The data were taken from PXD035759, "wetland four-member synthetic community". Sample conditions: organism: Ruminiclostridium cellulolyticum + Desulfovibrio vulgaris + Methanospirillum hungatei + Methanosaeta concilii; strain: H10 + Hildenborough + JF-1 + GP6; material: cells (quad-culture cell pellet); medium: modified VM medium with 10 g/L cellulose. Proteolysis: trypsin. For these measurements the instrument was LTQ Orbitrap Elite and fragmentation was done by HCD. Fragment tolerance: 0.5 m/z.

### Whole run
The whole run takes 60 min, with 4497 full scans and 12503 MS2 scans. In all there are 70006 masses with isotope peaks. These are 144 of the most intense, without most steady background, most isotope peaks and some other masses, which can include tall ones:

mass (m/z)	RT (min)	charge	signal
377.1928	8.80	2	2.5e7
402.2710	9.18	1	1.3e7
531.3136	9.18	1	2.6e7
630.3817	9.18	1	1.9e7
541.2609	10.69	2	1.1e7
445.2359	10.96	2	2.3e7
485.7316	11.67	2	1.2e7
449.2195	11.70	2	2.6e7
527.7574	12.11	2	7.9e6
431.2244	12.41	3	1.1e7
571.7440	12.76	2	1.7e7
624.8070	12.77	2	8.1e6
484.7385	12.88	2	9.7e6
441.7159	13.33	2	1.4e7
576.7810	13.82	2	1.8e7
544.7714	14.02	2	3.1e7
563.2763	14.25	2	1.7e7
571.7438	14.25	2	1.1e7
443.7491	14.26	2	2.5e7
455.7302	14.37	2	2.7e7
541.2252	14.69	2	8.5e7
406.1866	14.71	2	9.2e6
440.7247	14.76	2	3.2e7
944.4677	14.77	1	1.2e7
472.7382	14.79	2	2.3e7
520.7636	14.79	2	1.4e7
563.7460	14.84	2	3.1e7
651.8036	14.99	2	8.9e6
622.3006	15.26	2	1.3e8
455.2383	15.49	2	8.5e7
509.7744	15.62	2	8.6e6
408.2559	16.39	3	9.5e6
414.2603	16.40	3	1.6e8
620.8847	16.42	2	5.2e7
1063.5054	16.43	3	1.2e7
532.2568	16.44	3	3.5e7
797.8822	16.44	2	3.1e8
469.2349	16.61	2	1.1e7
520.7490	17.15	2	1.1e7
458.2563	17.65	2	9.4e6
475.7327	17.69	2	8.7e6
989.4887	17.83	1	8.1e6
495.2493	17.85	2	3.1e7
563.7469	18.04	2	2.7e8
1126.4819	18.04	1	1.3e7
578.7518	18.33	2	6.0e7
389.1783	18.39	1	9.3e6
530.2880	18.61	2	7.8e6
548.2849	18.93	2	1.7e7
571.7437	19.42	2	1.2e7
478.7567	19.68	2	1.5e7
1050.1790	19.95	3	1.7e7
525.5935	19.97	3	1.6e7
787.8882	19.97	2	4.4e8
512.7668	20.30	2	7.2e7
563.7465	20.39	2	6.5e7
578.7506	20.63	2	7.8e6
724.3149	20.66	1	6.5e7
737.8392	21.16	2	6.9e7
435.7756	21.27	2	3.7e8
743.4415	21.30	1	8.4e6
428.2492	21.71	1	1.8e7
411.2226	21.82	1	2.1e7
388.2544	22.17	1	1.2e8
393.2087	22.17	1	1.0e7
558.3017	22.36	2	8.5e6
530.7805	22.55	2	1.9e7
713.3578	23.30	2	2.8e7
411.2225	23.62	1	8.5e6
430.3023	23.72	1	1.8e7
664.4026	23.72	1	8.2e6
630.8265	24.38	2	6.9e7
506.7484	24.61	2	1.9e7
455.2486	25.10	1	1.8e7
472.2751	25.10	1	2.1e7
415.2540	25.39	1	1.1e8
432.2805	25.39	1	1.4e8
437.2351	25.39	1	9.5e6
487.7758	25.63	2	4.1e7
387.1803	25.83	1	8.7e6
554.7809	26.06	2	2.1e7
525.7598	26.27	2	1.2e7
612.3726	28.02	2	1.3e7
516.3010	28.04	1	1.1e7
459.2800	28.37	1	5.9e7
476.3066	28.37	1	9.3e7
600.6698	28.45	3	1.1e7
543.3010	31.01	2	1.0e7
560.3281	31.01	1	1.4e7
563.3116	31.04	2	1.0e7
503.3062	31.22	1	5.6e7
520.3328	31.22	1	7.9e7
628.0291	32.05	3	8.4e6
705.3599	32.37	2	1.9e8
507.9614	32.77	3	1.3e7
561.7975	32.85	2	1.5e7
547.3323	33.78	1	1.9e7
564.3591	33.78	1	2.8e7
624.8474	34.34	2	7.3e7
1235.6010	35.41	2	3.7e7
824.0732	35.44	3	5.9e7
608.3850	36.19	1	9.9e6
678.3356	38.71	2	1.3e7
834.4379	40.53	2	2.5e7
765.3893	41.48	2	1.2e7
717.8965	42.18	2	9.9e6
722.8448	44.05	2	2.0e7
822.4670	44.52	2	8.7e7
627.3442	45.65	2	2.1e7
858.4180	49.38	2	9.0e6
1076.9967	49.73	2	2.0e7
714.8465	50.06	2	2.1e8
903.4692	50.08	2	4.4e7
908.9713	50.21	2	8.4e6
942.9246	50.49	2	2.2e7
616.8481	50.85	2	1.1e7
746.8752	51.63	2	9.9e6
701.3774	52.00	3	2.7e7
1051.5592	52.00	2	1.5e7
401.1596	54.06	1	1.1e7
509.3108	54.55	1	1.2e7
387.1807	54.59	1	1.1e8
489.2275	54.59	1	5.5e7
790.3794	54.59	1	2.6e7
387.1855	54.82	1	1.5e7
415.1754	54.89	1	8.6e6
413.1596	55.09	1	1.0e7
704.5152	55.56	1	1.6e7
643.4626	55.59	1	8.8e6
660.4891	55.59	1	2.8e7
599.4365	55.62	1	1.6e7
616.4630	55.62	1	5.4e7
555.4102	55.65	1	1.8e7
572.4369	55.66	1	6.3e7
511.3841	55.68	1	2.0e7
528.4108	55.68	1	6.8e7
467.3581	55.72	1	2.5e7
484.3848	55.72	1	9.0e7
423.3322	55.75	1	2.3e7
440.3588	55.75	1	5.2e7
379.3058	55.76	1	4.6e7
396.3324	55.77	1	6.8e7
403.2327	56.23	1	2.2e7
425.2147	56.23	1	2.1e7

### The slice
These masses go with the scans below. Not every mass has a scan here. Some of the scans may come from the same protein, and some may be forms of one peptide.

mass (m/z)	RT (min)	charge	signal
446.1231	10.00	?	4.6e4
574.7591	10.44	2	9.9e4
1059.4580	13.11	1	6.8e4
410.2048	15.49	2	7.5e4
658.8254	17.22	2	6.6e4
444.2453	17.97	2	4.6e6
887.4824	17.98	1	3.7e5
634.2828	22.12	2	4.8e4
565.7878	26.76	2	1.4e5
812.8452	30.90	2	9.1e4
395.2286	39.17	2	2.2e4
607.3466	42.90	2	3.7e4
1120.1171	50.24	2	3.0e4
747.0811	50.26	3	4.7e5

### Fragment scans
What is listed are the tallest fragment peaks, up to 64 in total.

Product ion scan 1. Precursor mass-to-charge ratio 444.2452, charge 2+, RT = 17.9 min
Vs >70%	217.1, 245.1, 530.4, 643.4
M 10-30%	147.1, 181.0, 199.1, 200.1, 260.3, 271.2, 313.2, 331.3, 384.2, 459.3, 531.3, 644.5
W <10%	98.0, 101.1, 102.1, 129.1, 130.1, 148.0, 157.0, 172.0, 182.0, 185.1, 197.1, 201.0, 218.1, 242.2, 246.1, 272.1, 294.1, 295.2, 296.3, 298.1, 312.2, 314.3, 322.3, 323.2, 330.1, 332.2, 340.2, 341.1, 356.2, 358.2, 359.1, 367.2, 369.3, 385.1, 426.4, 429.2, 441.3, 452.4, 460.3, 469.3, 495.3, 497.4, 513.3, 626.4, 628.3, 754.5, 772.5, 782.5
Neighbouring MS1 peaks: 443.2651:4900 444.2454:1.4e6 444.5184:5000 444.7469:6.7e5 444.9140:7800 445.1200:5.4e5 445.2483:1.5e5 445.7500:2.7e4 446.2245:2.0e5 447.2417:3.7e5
Explained peaks: {"y1 +K": 147.1, "y2 +I": 260.3, "y3 +A": 331.3, "y4 +Q": 459.3, "y5 +A": 530.4, "y6 +I": 643.4, "y7 +E": 772.5, "b2 +DE": 245.1, "b3 +I": 358.2, "b4 +A": 429.2, "b6 +QA": 628.3, "y1-NH3": 130.1, "y2-H2O": 242.2, "y3-H2O": 313.2, "y4-H2O": 441.3, "y5-NH3": 513.3, "y6-NH3": 626.4, "y7-H2O": 754.5, "b3-H2O": 340.2, "a2": 217.1, "a3": 330.1, "y4 iso1": 460.3, "y5 iso1": 531.3, "y6 iso1": 644.5}
Top hit: DEIAQAIK
Chance of being right: 99%
Competing matches: none in contention
Protein: Cell division protein FtsZ (ftsZ, B8I3X7)

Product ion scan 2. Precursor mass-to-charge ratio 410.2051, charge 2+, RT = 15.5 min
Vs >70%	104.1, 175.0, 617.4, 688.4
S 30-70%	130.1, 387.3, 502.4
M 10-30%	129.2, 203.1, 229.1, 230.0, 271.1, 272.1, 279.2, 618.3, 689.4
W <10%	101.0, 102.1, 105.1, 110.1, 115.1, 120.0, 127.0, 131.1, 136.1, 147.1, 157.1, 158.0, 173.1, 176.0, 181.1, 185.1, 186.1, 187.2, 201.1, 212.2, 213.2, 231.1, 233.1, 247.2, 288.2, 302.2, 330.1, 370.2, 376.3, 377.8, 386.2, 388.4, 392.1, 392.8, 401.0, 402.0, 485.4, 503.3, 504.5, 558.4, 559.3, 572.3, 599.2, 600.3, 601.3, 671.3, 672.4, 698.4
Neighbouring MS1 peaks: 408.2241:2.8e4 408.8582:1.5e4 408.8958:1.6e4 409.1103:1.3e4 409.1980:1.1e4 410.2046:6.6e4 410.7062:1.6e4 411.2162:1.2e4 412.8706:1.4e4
Explained peaks: {"y2 +LR": 288.2, "y3 +V": 387.3, "y4 +D": 502.4, "y5 +D": 617.4, "y6 +A": 688.4, "b2 +MA": 203.1, "y5-NH3": 600.3, "y6-NH3": 671.3, "b2-H2O": 185.1, "a2 or y1": 175.0, "y3 iso1": 388.4, "y4 iso1": 503.3, "y5-NH3 iso1": 601.3, "y5 iso1": 618.3, "y6 iso1": 689.4}
Top hit: MADDVLR
Chance of being right: 99%
Competing matches: none in contention
Protein: Cell division protein FtsZ (ftsZ, B8I3X7)

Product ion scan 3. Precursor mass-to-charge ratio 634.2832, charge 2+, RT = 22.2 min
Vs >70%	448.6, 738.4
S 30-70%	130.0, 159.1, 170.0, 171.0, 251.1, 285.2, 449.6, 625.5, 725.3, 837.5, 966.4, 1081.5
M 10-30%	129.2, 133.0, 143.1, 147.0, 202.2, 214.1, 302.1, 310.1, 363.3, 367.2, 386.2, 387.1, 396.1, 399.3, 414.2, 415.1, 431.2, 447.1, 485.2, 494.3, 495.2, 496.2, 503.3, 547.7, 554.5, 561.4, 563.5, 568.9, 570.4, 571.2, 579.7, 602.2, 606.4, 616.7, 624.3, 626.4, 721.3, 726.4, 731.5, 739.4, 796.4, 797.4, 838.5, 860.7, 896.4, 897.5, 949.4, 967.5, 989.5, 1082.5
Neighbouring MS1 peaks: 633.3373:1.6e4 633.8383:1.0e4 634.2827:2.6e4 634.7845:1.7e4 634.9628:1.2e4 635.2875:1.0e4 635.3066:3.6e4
Explained peaks: {"y1 +K": 147.0, "y2 +Y": 310.1, "y3 +G": 367.2, "y4 +E": 496.2, "y6 +GA": 624.3, "y7 +N": 738.4, "y8 +V": 837.5, "y9 +E": 966.4, "y10 +D": 1081.5, "b2 +WD": 302.1, "b3 +E": 431.2, "y1-H2O": 129.2, "y7-NH3": 721.3, "y9-NH3": 949.4, "precursor-H2O 2+": 625.5, "y7 iso1": 739.4, "y8 iso1": 838.5, "y9 iso1": 967.5, "y10 iso1": 1082.5}
Top hit: WDEVNGAEGYK
Chance of being right: 99%
Competing matches: none in contention
Protein: PA14 domain protein (Ccel_2403, B8I5J7)

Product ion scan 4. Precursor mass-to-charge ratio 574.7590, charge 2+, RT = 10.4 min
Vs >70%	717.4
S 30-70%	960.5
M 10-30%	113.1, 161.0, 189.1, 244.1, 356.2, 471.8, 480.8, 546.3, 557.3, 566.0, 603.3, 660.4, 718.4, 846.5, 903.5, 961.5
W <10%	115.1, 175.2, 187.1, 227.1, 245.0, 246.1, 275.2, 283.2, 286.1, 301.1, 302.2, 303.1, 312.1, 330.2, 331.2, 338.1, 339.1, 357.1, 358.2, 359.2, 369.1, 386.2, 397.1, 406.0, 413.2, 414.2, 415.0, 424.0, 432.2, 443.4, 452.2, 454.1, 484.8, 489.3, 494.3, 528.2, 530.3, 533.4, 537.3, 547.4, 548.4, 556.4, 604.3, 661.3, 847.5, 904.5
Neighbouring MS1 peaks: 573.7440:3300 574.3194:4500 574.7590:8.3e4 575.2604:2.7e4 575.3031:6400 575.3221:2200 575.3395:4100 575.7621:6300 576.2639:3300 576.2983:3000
Explained peaks: {"y1 +R": 175.2, "y3 +GV": 331.2, "y8": 660.4, "y9 +G": 717.4, "y10 +E": 846.5, "y11 +G": 903.5, "y11 2+": 452.2, "y12 +G": 960.5, "y12 2+": 480.8, "b2 +GM": 189.1, "b3 +G": 246.1, "b4 +G": 303.1, "b5 +E": 432.2, "y12-H2O 2+": 471.8, "b5-H2O": 414.2, "b7-H2O": 528.2, "a2": 161.0, "a4": 275.2, "b8 or y7": 603.3, "precursor-H2O 2+": 566.0, "y8 iso1": 661.3, "y9 iso1": 718.4, "y10 iso1": 847.5, "y11 iso1": 904.5, "y12 iso1": 961.5}
Top hit: GMGGEGGGGGTGVR
Chance of being right: 99%
Competing matches: none in contention
Protein: Sporulation protein YtfJ (Ccel_0378, B8I5U6)

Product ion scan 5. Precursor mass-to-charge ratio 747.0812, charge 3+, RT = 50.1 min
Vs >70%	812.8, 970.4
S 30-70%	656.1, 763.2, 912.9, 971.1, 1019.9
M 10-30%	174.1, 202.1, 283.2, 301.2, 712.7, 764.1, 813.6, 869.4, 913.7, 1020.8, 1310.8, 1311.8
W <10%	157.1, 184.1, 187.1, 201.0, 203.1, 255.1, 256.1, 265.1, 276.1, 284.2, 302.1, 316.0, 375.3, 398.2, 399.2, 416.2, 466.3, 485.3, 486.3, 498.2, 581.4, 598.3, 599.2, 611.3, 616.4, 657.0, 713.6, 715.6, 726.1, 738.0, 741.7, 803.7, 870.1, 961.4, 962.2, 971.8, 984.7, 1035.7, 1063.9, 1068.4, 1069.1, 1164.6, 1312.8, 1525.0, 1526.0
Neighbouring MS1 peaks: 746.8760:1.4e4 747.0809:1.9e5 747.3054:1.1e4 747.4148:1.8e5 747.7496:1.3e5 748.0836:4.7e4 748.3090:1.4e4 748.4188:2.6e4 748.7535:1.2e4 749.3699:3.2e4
Explained peaks: {"y2 +EK": 276.1, "y3 +V": 375.3, "y8": 984.7, "y11 +PND": 1310.8, "y11 2+": 656.1, "y12 2+ +I": 712.7, "y14 2+ +VT": 812.8, "y15 2+ +L": 869.4, "y16 2+ +S": 912.9, "y17 2+ +D": 970.4, "y18 2+ +V": 1019.9, "b2 +NS": 202.1, "b3 +V": 301.2, "b4 +D": 416.2, "b6 +SL": 616.4, "b2-H2O": 184.1, "b3-H2O": 283.2, "b4-H2O": 398.2, "b5-H2O": 485.3, "b5-NH3": 486.3, "a2": 174.1, "y13 2+ or b14 2+": 763.2, "y11 iso1": 1311.8}
Top hit: NSVDSLVTIPNDRLLQVVEK
Chance of being right: 99%
Competing matches: none in contention
Protein: Cell division protein FtsZ (ftsZ, B8I3X7)

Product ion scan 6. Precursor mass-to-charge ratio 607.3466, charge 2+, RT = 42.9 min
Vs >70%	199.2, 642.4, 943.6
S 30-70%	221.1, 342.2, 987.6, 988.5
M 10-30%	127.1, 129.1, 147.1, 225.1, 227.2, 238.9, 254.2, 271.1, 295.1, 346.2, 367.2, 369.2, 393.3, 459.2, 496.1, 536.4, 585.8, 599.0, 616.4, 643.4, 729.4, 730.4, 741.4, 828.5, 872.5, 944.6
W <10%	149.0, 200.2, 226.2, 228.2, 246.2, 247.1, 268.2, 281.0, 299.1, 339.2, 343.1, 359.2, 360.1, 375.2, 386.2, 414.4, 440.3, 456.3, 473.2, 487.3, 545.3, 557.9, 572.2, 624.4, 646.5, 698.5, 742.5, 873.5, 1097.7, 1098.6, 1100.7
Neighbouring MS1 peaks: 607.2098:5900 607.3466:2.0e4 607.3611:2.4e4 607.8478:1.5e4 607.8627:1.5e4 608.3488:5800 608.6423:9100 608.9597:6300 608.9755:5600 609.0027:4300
Explained peaks: {"y1 +K": 147.1, "y3 +VE": 375.2, "y5 +GI": 545.3, "y6 +P": 642.4, "y7 +V": 741.4, "y8 +M": 872.5, "y9 +D": 987.6, "y10 +L": 1100.7, "b2 +LL": 227.2, "b3 +D": 342.2, "b4 +M": 473.2, "b5 +V": 572.2, "y1-H2O": 129.1, "y6-H2O": 624.4, "b4-NH3": 456.3, "a2": 199.2, "a7": 698.5, "y6 iso1": 643.4, "y7 iso1": 742.5, "y8 iso1": 873.5, "y9 iso1": 988.5}
Top hit: LLDMVPGIVEK
Chance of being right: 95%
Competing matches: none in contention
Protein: Sporulation protein YtfJ (Ccel_0378, B8I5U6)

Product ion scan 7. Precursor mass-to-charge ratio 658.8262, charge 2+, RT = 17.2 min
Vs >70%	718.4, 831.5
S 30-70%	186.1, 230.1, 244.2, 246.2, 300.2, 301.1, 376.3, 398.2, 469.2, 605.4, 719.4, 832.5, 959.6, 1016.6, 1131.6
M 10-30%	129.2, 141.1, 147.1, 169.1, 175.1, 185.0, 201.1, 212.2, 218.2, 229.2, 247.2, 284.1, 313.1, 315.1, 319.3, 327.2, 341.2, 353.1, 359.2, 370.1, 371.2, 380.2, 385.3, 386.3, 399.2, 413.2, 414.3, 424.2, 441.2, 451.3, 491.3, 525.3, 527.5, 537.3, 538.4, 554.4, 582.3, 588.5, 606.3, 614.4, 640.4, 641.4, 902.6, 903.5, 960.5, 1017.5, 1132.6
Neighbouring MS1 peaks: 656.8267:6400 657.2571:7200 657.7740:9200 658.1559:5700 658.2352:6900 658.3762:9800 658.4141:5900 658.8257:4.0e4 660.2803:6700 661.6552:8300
Explained peaks: {"y1 +K": 147.1, "y2 +A": 218.2, "y3 +T": 319.3, "y4 +G": 376.3, "y5 +D": 491.3, "y6 +N": 605.4, "y7 +L": 718.4, "y8 +L": 831.5, "y9 +A": 902.6, "y10 +G": 959.6, "y11 +G": 1016.6, "y12 +D": 1131.6, "b2 +AN": 186.1, "b3 +D": 301.1, "y1-H2O": 129.2, "b2-NH3": 169.1, "b3-NH3": 284.1, "b4-NH3": 341.2, "b5-NH3": 398.2, "b6-NH3": 469.2, "b7-NH3": 582.3, "b5-NH3 iso1": 399.2, "y6 iso1": 606.3, "y7 iso1": 719.4, "y8 iso1": 832.5, "y10 iso1": 960.5, "y11 iso1": 1017.5, "y12 iso1": 1132.6}
Top hit: ANDGGALLNDGTAK
Chance of being right: 99%
Competing matches: none in contention
Protein: Polymorphic outer membrane protein (Ccel_2803, B8I7M6)

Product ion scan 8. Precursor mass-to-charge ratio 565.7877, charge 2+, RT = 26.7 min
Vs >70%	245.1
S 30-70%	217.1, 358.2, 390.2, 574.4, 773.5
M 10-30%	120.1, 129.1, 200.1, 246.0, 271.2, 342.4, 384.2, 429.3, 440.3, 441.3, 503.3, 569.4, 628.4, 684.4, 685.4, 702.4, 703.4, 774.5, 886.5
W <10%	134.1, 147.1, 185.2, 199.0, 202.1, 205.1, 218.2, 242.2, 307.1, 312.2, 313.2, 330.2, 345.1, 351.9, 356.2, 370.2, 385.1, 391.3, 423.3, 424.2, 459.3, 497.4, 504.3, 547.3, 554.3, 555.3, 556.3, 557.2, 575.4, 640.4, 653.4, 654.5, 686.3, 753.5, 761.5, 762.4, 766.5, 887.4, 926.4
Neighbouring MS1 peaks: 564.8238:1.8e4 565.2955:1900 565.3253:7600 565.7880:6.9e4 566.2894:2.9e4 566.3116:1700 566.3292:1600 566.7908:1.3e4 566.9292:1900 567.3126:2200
Compared with scan 1, the neutral mass is about 243.08 Da heavier. Shared peaks include that scan's b2, b3, b4 and b6. Moved by the same mass: that scan's y1 to 390.2 (y4 here), y2 to 503.3 (y5 here), y3 to 574.4 (y6 here), y4 to 702.4 (y7 here), y5 to 773.5 (y8 here).
Explained peaks: {"y1 +D": 134.1, "y2 +A": 205.1, "y4 +KG": 390.2, "y5 +I": 503.3, "y6 +A": 574.4, "y7 +Q": 702.4, "y8 +A": 773.5, "y9 +I": 886.5, "b2 +DE": 245.1, "b3 +I": 358.2, "b4 +A": 429.3, "b6 +QA": 628.4, "b9 +IKG": 926.4, "y6-H2O": 556.3, "y7-H2O": 684.4, "y7-NH3": 685.4, "a2": 217.1, "a3": 330.2, "y4 iso1": 391.3, "y5 iso1": 504.3, "y6 iso1": 575.4, "y7-NH3 iso1": 686.3, "y7 iso1": 703.4, "y8 iso1": 774.5, "y9 iso1": 887.4}
Top hit: DEIAQAIKGAD
Chance of being right: 99%
Competing matches: none in contention
Protein: Cell division protein FtsZ (ftsZ, B8I3X7)

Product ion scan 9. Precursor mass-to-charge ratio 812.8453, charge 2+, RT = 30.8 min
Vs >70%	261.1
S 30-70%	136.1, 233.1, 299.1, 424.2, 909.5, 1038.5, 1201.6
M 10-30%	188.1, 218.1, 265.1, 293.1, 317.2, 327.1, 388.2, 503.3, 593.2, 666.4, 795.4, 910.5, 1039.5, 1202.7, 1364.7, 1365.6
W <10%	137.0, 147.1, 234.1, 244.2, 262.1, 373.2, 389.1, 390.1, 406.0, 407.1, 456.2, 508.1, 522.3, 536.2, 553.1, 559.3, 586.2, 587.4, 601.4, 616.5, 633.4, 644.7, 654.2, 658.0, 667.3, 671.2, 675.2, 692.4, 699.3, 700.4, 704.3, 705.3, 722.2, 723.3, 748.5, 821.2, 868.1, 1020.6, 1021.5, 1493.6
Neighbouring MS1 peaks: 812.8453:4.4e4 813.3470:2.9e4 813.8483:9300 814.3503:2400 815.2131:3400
Explained peaks: {"y1 +K": 147.1, "y2 +A": 218.1, "y3 +V": 317.2, "y4 +A": 388.2, "y5 +D": 503.3, "y6 +Y": 666.4, "y7 +E": 795.4, "y8 +N": 909.5, "y9 +E": 1038.5, "y10 +Y": 1201.6, "y10 2+": 601.4, "y11 +Y": 1364.7, "y12 +E": 1493.6, "b2 +ME": 261.1, "b3 +Y": 424.2, "b4 +Y": 587.4, "y3-H2O": 299.1, "y9-H2O": 1020.6, "b3-H2O": 406.0, "b3-NH3": 407.1, "b5-NH3": 699.3, "a2": 233.1, "a4": 559.3, "immonium Y": 136.1, "y4 iso1": 389.1, "y6 iso1": 667.3, "y8 iso1": 910.5, "y9 iso1": 1039.5, "y10 iso1": 1202.7, "y11 iso1": 1365.6}
Top hit: MEYYENEYDAVAK
Chance of being right: 99%
Competing matches: none in contention
Protein: PA14 domain protein (Ccel_2403, B8I5J7)

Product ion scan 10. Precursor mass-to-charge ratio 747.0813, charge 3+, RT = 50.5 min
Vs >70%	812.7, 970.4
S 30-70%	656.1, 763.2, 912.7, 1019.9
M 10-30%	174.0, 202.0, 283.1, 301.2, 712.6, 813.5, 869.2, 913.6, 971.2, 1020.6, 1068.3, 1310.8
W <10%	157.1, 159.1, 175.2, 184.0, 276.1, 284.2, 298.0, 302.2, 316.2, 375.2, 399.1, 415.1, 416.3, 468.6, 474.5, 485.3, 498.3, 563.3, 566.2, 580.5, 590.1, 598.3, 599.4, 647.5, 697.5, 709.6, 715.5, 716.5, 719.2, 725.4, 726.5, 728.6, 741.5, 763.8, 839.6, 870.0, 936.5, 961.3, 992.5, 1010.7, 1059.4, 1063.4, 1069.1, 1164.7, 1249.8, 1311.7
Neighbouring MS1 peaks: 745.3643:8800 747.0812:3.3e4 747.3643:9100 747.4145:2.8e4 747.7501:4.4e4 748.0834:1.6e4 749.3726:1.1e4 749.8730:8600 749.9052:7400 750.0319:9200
The same precursor as scan 5 and at about the same time. Shared peaks include scan 5's y11, y11 2+, y12 2+, y14 2+, y15 2+, y16 2+, y17 2+ and y18 2+.
Explained peaks: {"y2 +EK": 276.1, "y3 +V": 375.2, "y4 +V": 474.5, "y11": 1310.8, "y11 2+": 656.1, "y12 2+ +I": 712.6, "y14 2+ +VT": 812.7, "y15 2+ +L": 869.2, "y16 2+ +S": 912.7, "y17 2+ +D": 970.4, "y18 2+ +V": 1019.9, "y19 2+ +S": 1063.4, "b2 +NS": 202.0, "b3 +V": 301.2, "b4 +D": 416.3, "y17-H2O 2+": 961.3, "y18-H2O 2+": 1010.7, "b3-H2O": 283.1, "b5-H2O": 485.3, "a2": 174.0, "y13 2+ or b14 2+": 763.2, "y11 iso1": 1311.7}
Top hit: NSVDSLVTIPNDRLLQVVEK
Chance of being right: 99%
Competing matches: none in contention
Protein: Cell division protein FtsZ (ftsZ, B8I3X7)

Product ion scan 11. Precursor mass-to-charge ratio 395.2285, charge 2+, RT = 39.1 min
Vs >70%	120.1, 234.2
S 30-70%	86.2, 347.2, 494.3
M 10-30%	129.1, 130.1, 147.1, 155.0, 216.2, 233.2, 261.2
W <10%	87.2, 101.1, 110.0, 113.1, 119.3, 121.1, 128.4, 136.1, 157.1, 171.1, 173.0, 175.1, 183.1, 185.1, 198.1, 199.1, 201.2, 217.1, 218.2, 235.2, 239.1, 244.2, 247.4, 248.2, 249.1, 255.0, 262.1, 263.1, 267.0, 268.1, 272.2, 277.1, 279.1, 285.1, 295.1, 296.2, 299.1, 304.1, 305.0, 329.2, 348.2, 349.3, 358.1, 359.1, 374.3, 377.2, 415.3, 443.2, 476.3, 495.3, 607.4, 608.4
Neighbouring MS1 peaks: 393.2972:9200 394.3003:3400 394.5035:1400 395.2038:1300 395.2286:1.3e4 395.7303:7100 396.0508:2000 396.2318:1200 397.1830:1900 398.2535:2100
Explained peaks: {"y1 +K": 147.1, "y2 +S": 234.2, "y3 +L": 347.2, "y4 +F": 494.3, "y5 +L": 607.4, "b2 +(-17.03)-QA": 183.1, "b3 +L": 296.2, "b4 +F": 443.2, "y1-H2O": 129.1, "y2-H2O": 216.2, "y3-H2O": 329.2, "y4-H2O": 476.3, "b3-NH3": 279.1, "a2": 155.0, "a3": 268.1, "immonium L/I": 86.2, "immonium F": 120.1, "y4 iso1": 495.3, "y5 iso1": 608.4}
Top hit: (-17.03)-QALFLSK
Chance of being right: 99%
Competing matches: none in contention
Protein: Cell division protein FtsZ (ftsZ, B8I3X7)

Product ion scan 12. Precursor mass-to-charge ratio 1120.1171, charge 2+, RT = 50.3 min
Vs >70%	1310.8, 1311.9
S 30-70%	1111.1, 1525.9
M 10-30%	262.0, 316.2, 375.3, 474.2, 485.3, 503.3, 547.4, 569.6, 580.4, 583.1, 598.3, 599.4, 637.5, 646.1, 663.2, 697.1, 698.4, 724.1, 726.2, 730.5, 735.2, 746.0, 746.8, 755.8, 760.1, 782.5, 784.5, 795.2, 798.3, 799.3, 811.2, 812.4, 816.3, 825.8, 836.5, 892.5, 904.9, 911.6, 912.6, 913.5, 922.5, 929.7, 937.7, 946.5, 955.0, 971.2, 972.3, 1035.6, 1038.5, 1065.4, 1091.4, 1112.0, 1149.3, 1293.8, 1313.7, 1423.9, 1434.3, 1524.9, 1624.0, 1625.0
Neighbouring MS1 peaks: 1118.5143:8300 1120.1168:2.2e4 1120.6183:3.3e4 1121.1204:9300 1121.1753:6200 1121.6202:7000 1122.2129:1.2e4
Explained peaks: {"y3 +VEK": 375.3, "y11": 1310.8, "y12 +I": 1423.9, "y13 +T": 1524.9, "y14 +V": 1624.0, "b5": 503.3, "b9": 929.7, "y11-NH3": 1293.8, "b5-H2O": 485.3, "b6-H2O": 598.3, "b9-H2O": 911.6, "b9-NH3 or y16 2+": 912.6, "precursor-H2O 2+": 1111.1, "y14 iso1": 1625.0}
Top hit: NSVDSLVTIPNDRLLQVVEK
Chance of being right: 90%
Competing matches: none in contention
Protein: Cell division protein FtsZ (ftsZ, B8I3X7)

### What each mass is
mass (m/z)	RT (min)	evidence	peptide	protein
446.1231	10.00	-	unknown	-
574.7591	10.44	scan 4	GMGGEGGGGGTGVR	Sporulation protein YtfJ (B8I5U6)
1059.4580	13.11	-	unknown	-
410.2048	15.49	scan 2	MADDVLR	ftsZ
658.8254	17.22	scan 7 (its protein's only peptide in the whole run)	ANDGGALLNDGTAK	Polymorphic outer membrane protein (B8I7M6) (rests on one peptide)
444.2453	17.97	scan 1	DEIAQAIK	ftsZ
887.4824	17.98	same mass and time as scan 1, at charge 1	DEIAQAIK	ftsZ
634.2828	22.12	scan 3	WDEVNGAEGYK	PA14 domain protein (B8I5J7)
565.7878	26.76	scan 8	DEIAQAIKGAD	ftsZ
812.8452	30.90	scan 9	MEYYENEYDAVAK	PA14 domain protein (B8I5J7)
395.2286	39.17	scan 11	(-17.03)-QALFLSK	ftsZ
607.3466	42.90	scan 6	LLDMVPGIVEK	Sporulation protein YtfJ (B8I5U6)
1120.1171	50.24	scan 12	NSVDSLVTIPNDRLLQVVEK	ftsZ
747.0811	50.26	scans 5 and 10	NSVDSLVTIPNDRLLQVVEK	ftsZ

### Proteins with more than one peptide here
- Scans 1, 2, 5, 8, 10, 11 and 12: 5 peptides of Cell division protein FtsZ (ftsZ, B8I3X7). These scans cover residues 48-54, 87-97, 156-175 and 185-191 of its 380 residues.
- Scans 3 and 9: 2 peptides of PA14 domain protein (Ccel_2403, B8I5J7). These scans cover residues 463-473 and 686-698 of its 1172 residues.
- Scans 4 and 6: 2 peptides of Sporulation protein YtfJ (Ccel_0378, B8I5U6). These scans cover residues 61-74 and 102-112 of its 129 residues.